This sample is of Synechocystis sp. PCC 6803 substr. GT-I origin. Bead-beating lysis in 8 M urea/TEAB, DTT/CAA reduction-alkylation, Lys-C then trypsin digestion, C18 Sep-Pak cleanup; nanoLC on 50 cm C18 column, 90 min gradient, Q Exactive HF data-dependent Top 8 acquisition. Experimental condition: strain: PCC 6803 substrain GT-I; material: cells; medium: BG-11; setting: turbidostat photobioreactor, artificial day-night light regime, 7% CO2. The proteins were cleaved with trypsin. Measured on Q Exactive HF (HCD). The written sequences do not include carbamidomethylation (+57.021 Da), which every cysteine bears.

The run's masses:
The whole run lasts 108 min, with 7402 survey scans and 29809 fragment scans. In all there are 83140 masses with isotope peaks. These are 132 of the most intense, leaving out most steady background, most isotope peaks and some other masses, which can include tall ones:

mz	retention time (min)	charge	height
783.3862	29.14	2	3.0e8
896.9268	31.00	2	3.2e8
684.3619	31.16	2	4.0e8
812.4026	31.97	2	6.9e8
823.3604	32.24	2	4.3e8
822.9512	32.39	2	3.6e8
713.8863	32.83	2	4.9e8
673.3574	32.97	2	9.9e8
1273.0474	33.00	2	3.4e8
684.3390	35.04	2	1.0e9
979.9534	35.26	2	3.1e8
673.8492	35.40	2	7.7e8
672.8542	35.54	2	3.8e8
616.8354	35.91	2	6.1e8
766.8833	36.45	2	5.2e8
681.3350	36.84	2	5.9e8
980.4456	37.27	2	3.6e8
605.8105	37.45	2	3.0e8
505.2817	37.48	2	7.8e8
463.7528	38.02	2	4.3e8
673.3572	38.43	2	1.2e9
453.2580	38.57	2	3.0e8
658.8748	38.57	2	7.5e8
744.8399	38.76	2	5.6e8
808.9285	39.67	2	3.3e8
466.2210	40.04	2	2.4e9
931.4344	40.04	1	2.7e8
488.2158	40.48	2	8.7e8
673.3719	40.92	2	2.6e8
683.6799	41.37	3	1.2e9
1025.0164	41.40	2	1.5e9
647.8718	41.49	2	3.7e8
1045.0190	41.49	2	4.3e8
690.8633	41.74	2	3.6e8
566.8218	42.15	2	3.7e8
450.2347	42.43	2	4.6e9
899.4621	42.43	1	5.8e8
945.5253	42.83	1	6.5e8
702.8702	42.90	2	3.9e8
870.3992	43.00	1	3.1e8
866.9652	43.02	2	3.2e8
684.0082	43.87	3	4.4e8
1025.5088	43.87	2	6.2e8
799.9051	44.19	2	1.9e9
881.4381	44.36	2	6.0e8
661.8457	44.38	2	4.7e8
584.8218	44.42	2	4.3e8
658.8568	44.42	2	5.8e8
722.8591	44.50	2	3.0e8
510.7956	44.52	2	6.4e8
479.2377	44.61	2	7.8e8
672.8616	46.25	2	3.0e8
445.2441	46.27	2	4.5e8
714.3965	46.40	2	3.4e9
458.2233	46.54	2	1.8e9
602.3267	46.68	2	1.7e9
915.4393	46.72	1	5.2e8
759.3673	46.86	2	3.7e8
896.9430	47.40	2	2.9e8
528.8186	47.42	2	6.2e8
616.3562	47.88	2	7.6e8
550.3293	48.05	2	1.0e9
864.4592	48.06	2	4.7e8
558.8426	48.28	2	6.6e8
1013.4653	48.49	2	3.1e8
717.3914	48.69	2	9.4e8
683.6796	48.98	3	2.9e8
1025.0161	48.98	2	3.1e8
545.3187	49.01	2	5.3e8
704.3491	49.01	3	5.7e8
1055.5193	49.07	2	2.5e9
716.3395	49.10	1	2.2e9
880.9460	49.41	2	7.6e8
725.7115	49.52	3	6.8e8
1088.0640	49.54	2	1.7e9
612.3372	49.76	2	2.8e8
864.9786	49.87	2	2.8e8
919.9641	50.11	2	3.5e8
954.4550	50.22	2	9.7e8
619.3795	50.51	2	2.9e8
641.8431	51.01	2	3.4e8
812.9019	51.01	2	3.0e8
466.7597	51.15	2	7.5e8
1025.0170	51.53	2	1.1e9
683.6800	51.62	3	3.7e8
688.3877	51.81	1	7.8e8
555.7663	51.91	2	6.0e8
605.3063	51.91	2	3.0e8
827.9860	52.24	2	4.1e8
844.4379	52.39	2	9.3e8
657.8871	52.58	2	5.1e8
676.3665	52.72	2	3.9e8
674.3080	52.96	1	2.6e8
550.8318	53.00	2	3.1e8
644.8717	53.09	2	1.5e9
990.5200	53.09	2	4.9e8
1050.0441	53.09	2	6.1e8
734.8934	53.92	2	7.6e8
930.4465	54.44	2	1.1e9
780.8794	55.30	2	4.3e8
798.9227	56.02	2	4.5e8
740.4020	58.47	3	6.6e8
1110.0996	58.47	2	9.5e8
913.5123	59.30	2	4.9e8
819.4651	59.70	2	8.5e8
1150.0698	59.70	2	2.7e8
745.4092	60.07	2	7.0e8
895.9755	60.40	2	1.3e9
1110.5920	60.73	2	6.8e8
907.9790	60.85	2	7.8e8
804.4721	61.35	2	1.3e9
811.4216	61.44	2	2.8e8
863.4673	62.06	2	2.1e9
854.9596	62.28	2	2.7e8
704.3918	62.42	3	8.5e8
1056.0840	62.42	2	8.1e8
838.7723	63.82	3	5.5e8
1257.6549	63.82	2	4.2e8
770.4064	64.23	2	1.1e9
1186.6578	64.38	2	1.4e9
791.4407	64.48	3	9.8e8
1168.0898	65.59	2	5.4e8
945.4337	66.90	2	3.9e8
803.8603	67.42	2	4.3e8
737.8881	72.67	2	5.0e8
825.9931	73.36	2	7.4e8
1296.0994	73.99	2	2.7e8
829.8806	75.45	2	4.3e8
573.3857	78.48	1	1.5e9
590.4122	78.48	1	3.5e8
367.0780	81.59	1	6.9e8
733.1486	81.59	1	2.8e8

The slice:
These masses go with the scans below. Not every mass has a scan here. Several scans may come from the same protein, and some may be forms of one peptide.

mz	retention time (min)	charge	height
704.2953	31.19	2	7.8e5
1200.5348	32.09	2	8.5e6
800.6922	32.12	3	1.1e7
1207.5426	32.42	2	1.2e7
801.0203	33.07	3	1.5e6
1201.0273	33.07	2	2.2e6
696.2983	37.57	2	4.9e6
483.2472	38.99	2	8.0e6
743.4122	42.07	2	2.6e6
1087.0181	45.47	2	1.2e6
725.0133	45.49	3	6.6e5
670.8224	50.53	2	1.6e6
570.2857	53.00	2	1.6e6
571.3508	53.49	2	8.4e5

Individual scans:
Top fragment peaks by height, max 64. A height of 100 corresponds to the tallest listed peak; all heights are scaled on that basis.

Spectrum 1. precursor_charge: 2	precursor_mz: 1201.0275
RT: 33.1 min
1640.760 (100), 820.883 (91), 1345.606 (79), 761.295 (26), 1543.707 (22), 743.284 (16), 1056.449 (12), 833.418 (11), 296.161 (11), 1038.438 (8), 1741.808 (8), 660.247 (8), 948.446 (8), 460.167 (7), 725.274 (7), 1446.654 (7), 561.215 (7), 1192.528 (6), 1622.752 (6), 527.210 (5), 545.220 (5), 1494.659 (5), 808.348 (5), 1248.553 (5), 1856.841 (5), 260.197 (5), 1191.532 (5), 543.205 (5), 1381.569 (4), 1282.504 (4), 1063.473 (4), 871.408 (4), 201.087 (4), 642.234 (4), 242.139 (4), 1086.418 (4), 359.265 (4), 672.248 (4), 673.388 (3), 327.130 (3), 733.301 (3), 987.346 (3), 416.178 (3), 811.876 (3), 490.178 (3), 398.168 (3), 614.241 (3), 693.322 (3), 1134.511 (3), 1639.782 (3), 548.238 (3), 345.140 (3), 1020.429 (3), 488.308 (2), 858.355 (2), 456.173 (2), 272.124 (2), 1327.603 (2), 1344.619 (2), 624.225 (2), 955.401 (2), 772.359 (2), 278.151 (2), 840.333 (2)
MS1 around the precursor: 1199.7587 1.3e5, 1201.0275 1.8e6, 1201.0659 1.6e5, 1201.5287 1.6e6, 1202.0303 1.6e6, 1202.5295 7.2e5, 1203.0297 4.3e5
Fragment matches:
- b2, 201.09
- y2, 260.20
- b3, 272.12
- TPP-H2O internal, 278.15
- TPP internal, 296.16
- EAGS internal, 345.14
- y3, 359.27
- b5-H2O, 398.17
- b5, 416.18
- y4, 488.31
- b6-H2O, 527.21
- b6, 545.22
- b7-H2O, 642.23
- b7, 660.25
- y7, 673.39
- a8, 733.30
- b8-H2O, 743.28
- b8, 761.30
- y16^2, 772.36
- y17-H2O^2, 811.88
- y17^2, 820.88
- y8, 833.42
- b9-H2O, 840.33
- b9, 858.36
- y18^2, 871.41
- y9, 948.45
- b10, 955.40
- b11-H2O, 1038.44
- b11, 1056.45
- y10, 1063.47
- y11, 1134.51
- y12, 1191.53
- y12 13C, 1192.53
- y13, 1248.55
- y14-H2O, 1327.60
- y14, 1345.61
- y15, 1446.65
- y16, 1543.71
- y17-H2O, 1622.75
- y17, 1640.76
- y18, 1741.81
- y19, 1856.84
Match: AEAGSEDTPPTPGGAN[+0.9840]DCGGAEVIK, probability 99%
Source protein: General secretion pathway protein G (hofG, P73704)

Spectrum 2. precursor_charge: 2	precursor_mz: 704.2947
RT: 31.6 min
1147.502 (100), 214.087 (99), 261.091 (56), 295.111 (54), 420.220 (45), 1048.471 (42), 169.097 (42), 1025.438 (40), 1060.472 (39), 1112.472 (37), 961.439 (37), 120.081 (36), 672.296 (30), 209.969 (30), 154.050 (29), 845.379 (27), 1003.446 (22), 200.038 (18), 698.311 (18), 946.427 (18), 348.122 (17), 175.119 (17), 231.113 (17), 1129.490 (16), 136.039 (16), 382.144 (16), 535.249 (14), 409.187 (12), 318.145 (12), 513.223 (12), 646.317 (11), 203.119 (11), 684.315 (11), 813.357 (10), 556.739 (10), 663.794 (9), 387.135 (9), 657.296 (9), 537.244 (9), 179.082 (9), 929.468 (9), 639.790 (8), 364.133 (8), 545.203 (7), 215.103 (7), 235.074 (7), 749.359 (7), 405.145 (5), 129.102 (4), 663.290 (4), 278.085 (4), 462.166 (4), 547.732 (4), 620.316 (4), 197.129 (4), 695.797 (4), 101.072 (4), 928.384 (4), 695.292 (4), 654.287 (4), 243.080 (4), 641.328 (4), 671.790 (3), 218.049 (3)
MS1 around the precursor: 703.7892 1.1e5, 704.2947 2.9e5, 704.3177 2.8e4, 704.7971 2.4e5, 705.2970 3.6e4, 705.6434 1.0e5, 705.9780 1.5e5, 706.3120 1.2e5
Fragment matches:
- F immonium, 120.08
- y1, 175.12
- b2-H2O, 243.08
- b2, 261.09
- b3, 348.12
- b4-H2O, 387.14
- b4, 405.15
- y4, 420.22
- b5, 462.17
- y5, 535.25
- b6-H2O, 545.20
- p-CH4SO^2, 672.30
- p-H2O^2, 695.29
- p-H2O^2 13C, 695.80
- y6, 698.31
- y7, 845.38
- y8, 946.43
- y9, 1003.45
- y10, 1060.47
- y11-H2O, 1129.49
- y11, 1147.50
Match: [+26.0157]-SM[+15.9949]SGGTFYDSGTR, probability 85%
Source protein: General secretion pathway protein G (hofG, P73704)

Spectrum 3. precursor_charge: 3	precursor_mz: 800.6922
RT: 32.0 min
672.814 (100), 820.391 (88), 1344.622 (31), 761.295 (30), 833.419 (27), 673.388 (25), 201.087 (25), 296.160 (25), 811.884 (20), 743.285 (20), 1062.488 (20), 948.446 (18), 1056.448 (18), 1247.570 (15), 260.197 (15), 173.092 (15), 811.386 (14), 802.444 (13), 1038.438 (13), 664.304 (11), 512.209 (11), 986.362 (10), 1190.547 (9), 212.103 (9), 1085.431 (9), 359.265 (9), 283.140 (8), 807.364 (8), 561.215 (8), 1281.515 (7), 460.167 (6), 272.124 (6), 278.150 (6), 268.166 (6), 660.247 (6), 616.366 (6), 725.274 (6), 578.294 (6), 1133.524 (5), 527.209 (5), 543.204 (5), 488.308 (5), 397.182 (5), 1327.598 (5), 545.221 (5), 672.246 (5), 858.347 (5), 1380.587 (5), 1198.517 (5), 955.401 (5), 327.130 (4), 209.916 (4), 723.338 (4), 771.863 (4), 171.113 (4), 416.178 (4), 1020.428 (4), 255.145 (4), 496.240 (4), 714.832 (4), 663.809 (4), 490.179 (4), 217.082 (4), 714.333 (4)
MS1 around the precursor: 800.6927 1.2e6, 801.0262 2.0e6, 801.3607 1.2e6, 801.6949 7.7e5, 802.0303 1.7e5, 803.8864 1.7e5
Compared with scan 1, this peptide measures about 0.99 Da lighter. Recurring here: that scan's b10, b11, y2, y3, y4, y7, y8 and y9. Shifted by that mass: scan 1's y10 to 1062.49, y11 to 1133.52, y12 to 1190.55, y13 to 1247.57, y14 to 1344.62.
Fragment matches:
- a2, 173.09
- b2, 201.09
- PGG internal, 212.10
- SE internal, 217.08
- y2, 260.20
- b3, 272.12
- TPP-H2O internal, 278.15
- PGGA internal, 283.14
- TPP internal, 296.16
- y3, 359.27
- PGGAN internal, 397.18
- b5, 416.18
- y4, 488.31
- PGGAND internal, 512.21
- b6-H2O, 527.21
- b6, 545.22
- y6, 616.37
- b7, 660.25
- y14-H2O^2, 663.81
- y14-NH3^2, 664.30
- y14^2, 672.81
- y7, 673.39
- y15-H2O^2, 714.33
- y15-H2O^2 13C, 714.83
- y15^2, 723.34
- b8-H2O, 743.29
- b8, 761.30
- y16^2, 771.86
- y17-H2O^2, 811.39
- y17-NH3^2, 811.88
- y17^2, 820.39
- y8, 833.42
- b9, 858.35
- y9, 948.45
- b10, 955.40
- b11-H2O, 1038.44
- b11, 1056.45
- y10, 1062.49
- y11, 1133.52
- y12, 1190.55
- y13, 1247.57
- y14-NH3, 1327.60
- y14, 1344.62
Match: AEAGSEDTPPTPGGANDCGGAEVIK, probability 99%
Source protein: General secretion pathway protein G (hofG, P73704)

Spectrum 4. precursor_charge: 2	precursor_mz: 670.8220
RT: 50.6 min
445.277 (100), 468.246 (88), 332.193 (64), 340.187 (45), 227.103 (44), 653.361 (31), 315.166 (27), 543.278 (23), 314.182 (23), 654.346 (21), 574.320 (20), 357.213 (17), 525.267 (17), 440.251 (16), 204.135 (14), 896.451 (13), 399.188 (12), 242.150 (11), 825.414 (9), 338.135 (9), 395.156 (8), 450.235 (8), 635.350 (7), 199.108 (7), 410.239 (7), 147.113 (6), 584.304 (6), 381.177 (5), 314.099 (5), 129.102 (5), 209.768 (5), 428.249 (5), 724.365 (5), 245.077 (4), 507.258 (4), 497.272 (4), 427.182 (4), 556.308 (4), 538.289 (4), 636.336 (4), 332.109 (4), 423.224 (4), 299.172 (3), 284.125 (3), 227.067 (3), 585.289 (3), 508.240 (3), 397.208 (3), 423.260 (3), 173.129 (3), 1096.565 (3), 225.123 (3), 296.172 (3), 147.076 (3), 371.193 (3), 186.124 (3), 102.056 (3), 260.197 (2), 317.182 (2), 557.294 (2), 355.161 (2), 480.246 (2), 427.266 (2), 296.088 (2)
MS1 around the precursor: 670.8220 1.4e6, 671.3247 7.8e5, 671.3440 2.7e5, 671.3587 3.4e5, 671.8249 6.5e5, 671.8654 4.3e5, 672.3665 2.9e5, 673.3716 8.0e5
Fragment matches:
- a1, 102.06
- y1-H2O, 129.10
- y1, 147.11
- b2-H2O, 227.07
- b2, 245.08
- y2, 260.20
- b3-H2O, 314.10
- b3, 332.11
- y3, 423.26
- b4-H2O, 427.18
- y4, 538.29
- y5, 724.37
- y6, 825.41
- y7, 896.45
- y9, 1096.57
Match: EDSLATWDYLK, probability 90%
Source protein: Sll1584 protein (sll1584, P73195)

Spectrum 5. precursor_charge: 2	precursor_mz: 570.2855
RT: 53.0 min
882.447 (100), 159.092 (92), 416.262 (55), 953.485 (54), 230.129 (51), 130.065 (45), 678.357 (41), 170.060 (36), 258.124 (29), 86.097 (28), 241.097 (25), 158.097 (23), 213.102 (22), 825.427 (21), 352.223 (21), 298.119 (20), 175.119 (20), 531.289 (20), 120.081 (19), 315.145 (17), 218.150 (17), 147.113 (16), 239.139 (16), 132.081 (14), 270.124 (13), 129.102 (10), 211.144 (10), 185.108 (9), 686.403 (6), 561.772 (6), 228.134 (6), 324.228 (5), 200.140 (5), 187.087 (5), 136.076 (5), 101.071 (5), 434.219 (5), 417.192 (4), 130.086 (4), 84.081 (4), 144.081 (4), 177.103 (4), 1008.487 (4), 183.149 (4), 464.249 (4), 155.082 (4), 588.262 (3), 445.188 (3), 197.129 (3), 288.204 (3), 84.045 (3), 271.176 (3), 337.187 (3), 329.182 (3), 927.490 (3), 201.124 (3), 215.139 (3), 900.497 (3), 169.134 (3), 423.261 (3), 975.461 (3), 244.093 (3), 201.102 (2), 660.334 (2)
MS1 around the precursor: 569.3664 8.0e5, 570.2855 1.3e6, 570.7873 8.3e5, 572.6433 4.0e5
Fragment matches:
- L/I immonium, 86.10
- F immonium, 120.08
- W immonium, 159.09
- y1, 175.12
- a2, 230.13
- DGA internal, 244.09
- b2, 258.12
- y2-NH3, 271.18
- y2, 288.20
- b3, 315.15
- y4, 416.26
- y5, 531.29
- p-NH3^2, 561.77
- y6, 678.36
- y7, 825.43
- y8, 882.45
- y9, 953.49
Match: WAGFFDGAIR, probability 99%
Source protein: L-amino acid dehydrogenase (slr0782, Q55629)

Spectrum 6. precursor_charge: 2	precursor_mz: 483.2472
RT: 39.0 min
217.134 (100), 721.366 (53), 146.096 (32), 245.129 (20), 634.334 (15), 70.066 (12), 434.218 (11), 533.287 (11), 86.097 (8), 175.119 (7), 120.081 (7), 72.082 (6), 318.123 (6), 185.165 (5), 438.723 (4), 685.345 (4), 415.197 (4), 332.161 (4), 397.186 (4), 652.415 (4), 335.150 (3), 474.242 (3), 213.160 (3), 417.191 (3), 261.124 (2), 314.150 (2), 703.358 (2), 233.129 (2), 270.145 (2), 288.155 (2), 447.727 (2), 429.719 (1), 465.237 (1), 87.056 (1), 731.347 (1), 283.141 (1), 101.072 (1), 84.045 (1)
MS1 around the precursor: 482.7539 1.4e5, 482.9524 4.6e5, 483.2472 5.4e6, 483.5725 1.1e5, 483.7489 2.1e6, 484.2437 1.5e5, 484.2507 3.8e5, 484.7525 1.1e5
Fragment matches:
- a1, 70.07
- V immonium, 72.08
- F immonium, 120.08
- y1, 175.12
- a2, 217.13
- b2, 245.13
- STV-H2O internal, 270.15
- STV internal, 288.16
- b3-H2O, 314.15
- y2-NH3, 318.12
- b3, 332.16
- y2, 335.15
- b4-H2O, 415.20
- y3-NH3, 417.19
- y3, 434.22
- p-H2O^2, 474.24
- y4, 533.29
- y5, 634.33
- y6-H2O, 703.36
- y6, 721.37
Match: [+26.0157]-AFSTVVCR, probability 70%
Source protein: General secretion pathway protein G (hofG, P73704), if the peptide is right

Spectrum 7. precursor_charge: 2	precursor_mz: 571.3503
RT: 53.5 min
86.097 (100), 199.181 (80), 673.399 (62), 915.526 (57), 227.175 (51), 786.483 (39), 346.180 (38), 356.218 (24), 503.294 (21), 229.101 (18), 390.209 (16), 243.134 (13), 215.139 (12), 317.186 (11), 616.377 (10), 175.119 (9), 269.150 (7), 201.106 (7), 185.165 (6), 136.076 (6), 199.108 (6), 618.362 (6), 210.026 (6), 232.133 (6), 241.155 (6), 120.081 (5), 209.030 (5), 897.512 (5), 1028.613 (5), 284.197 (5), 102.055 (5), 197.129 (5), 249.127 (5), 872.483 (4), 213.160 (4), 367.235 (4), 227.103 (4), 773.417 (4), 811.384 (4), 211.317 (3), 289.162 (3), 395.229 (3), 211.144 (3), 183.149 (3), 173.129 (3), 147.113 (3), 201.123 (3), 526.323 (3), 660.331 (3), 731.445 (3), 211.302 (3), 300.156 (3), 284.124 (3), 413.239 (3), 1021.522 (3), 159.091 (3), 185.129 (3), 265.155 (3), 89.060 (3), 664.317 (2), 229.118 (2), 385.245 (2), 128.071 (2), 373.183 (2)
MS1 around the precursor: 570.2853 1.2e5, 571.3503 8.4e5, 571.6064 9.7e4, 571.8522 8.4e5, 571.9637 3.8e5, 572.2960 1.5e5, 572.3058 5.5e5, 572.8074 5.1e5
Fragment matches:
- L/I immonium, 86.10
- E immonium, 102.06
- y1, 175.12
- LT-H2O internal, 197.13
- a2, 199.18
- LT internal, 215.14
- b2, 227.18
- LE internal, 243.13
- LGL internal, 284.20
- y2, 289.16
- ELG internal, 300.16
- b3, 356.22
- y3-NH3, 373.18
- GLLT internal, 385.25
- y3, 390.21
- LELG internal, 413.24
- y4, 503.29
- b5, 526.32
- y5, 616.38
- y6, 673.40
- y7, 786.48
- y8-H2O, 897.51
- y8, 915.53
- y9, 1028.61
Match: LLELGLLTNR, probability 99%
Source protein: histidine kinase (sll1334, P74537)

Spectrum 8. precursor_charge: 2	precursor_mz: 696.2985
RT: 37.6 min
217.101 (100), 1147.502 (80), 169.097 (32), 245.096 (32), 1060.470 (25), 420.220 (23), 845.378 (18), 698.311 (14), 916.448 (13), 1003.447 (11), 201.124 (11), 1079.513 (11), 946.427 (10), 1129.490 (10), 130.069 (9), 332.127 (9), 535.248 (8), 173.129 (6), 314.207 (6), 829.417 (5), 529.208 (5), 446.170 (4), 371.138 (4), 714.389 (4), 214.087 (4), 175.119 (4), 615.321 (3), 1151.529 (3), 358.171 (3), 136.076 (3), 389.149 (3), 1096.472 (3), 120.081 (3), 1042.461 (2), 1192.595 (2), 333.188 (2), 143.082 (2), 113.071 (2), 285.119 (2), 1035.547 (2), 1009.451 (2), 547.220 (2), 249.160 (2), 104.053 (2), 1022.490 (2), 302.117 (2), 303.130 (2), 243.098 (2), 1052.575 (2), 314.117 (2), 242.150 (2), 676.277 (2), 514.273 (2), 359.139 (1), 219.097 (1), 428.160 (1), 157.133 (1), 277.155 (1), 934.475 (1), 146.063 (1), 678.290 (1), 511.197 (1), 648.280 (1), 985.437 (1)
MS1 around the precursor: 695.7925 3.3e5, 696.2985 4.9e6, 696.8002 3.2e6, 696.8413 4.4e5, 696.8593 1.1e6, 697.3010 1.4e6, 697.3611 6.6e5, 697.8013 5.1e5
Compared with scan 2, this peptide measures about 15.99 Da lighter. Recurring here: scan 2's y4, y5, y6, y7, y8, y9, y10 and y11. Moved by the same mass: that scan's b2 to 245.10, b3 to 332.13, b4 to 389.15, b5 to 446.17.
Fragment matches:
- M immonium, 104.05
- F immonium, 120.08
- Y immonium, 136.08
- y1, 175.12
- a2, 217.10
- b2, 245.10
- SGGT internal, 303.13
- b3-H2O, 314.12
- b3, 332.13
- y3, 333.19
- b4-H2O, 371.14
- b4, 389.15
- y4, 420.22
- b5-H2O, 428.16
- b5, 446.17
- b6-H2O, 529.21
- y5, 535.25
- b6, 547.22
- b7-H2O, 676.28
- y6, 698.31
- y7, 845.38
- y8, 946.43
- y9-H2O, 985.44
- y9, 1003.45
- y10-H2O, 1042.46
- y10, 1060.47
- y11-H2O, 1129.49
- y11, 1147.50
Match: [+26.0157]-SMSGGTFYDSGTR, probability 60%
Source protein: General secretion pathway protein G (hofG, P73704), if the peptide is right

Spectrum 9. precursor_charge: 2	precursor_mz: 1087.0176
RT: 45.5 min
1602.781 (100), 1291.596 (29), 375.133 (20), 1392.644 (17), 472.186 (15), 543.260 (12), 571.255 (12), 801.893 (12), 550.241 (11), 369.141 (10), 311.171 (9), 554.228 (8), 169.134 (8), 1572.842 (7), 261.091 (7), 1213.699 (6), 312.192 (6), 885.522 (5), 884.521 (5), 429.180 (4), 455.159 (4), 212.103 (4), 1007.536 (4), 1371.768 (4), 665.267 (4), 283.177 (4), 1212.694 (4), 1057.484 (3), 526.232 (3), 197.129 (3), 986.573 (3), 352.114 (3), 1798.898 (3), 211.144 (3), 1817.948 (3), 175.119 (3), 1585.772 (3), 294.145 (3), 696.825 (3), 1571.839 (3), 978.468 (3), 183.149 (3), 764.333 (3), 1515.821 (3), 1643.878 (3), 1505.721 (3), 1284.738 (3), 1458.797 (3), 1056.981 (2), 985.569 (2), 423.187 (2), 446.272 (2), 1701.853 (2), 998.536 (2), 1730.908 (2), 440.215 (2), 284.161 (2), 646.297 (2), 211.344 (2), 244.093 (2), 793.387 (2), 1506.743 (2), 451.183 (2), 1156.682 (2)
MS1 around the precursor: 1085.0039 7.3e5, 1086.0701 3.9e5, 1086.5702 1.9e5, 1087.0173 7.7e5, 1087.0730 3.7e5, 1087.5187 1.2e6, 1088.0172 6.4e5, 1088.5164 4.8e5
Fragment matches:
- PV-CO internal, 169.13
- y1, 175.12
- PI-CO internal, 183.15
- PV internal, 197.13
- PI internal, 211.14
- NP internal, 212.10
- EN internal, 244.09
- b2, 261.09
- NPV internal, 311.17
- PIT internal, 312.19
- b3, 375.13
- ENPV internal, 440.22
- b4-NH3, 455.16
- b4, 472.19
- a5, 543.26
- y4, 550.24
- b5-NH3, 554.23
- b5, 571.26
- y11^2, 646.30
- y5, 665.27
- y12^2, 696.83
- y6, 764.33
- y14-NH3^2, 793.39
- y14^2, 801.89
- y8, 978.47
- y11, 1291.60
- y12, 1392.64
- y13, 1505.72
- y14, 1602.78
- y15, 1701.85
- y16, 1798.90
Match: MENPVPITPSETIVDSCQR, probability 99%
Source protein: Sll1584 protein (sll1584, P73195)

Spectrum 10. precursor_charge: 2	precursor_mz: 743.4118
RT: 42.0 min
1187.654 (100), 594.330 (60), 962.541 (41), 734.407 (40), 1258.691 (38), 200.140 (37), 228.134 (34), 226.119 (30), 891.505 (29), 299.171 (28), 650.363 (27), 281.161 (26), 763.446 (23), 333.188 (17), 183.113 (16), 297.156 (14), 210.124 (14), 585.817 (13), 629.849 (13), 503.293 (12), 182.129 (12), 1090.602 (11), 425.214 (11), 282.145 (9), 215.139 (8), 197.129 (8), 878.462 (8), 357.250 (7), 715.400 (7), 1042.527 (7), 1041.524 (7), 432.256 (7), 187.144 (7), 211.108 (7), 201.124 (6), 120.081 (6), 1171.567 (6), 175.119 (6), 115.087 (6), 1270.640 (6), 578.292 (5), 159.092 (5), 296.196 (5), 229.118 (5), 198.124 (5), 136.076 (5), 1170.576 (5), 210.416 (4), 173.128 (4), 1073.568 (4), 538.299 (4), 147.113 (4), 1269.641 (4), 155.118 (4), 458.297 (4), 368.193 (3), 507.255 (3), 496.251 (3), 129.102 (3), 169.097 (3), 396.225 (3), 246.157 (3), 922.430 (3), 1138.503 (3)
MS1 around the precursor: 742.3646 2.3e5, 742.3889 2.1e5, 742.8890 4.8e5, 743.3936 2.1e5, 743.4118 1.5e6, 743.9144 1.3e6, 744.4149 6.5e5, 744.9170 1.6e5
Fragment matches:
- F immonium, 120.08
- AP internal, 169.10
- y1, 175.12
- PQ-CO internal, 198.12
- a2, 200.14
- b2-H2O, 210.12
- b2-NH3, 211.11
- PQ internal, 226.12
- b2, 228.13
- y2, 246.16
- b3-H2O, 281.16
- b3-NH3, 282.15
- APQ internal, 297.16
- b3, 299.17
- y3, 333.19
- APQA internal, 368.19
- b4, 396.23
- PQAQ internal, 425.21
- y4, 432.26
- y5, 503.29
- b5-NH3, 507.26
- PQAQI internal, 538.30
- b6-NH3, 578.29
- y11-NH3^2, 585.82
- y11^2, 594.33
- y12^2, 629.85
- y6, 650.36
- p-H2O^2, 734.41
- y7, 763.45
- y8, 891.51
- y9, 962.54
- y10-NH3, 1073.57
- y10, 1090.60
- y11, 1187.65
- y12, 1258.69
Match: QVAPQAQIFAVSAR, probability 99%
Source protein: Hydrogenase maturation factor HypB (hypB, P74218)
Probable co-eluting peptide: ITVEYYGAETPLK, charge 2, m/z 742.39; its peaks: y1 147.11, b2 215.14, y3 357.25, y4 458.30, y7 715.40, y8 878.46, y9 1041.52, y11 1269.64

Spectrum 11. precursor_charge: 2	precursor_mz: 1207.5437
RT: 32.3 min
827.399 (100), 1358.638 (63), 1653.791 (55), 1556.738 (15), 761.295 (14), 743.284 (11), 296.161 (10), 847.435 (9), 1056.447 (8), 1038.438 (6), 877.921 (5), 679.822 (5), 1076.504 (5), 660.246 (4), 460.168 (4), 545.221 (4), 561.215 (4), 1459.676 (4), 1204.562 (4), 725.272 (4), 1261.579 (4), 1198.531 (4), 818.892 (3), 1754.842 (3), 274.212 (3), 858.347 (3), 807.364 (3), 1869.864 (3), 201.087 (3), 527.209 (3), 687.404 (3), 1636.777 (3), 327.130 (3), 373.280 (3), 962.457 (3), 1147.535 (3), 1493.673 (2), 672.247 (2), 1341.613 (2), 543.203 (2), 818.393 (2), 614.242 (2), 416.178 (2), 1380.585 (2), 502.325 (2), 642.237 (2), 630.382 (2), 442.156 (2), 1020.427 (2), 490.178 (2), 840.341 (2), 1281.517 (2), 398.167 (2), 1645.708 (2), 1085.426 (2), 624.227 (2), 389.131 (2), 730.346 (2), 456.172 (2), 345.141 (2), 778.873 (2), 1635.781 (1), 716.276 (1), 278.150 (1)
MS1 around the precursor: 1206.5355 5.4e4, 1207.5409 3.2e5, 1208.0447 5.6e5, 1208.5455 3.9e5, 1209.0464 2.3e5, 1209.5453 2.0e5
Fragment matches: no ion series assigned
Match: unidentified

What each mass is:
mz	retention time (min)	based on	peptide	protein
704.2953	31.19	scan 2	[+26.0157]-SM[+15.9949]SGGTFYDSGTR	hofG
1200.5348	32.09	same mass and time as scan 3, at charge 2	AEAGSEDTPPTPGGANDCGGAEVIK	hofG
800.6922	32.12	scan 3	AEAGSEDTPPTPGGANDCGGAEVIK	hofG
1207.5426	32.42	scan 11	unassigned	-
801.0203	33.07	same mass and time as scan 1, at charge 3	AEAGSEDTPPTPGGAN[+0.9840]DCGGAEVIK	hofG
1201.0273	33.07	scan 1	AEAGSEDTPPTPGGAN[+0.9840]DCGGAEVIK	hofG
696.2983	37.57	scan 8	[+26.0157]-SMSGGTFYDSGTR (uncertain)	hofG, if the peptide is right
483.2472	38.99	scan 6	[+26.0157]-AFSTVVCR (uncertain)	hofG, if the peptide is right
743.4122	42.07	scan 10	QVAPQAQIFAVSAR	hypB
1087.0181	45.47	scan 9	MENPVPITPSETIVDSCQR	Sll1584 protein (P73195)
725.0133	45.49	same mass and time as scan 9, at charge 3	MENPVPITPSETIVDSCQR	Sll1584 protein (P73195)
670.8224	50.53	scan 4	EDSLATWDYLK	Sll1584 protein (P73195)
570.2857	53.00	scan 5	WAGFFDGAIR	slr0782
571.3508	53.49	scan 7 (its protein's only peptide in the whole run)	LLELGLLTNR	histidine kinase (P74537) (rests on one peptide)

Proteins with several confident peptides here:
- Scans 1, 2 and 3: 2 peptides of General secretion pathway protein G (hofG, P73704). These scans cover residues 123-135 and 144-168 of its 168 residues. Scans 6 and 8 may belong here too.
- Scans 4 and 9: 2 peptides of Sll1584 protein (sll1584, P73195). These scans cover residues 1-19 and 44-54 of its 134 residues.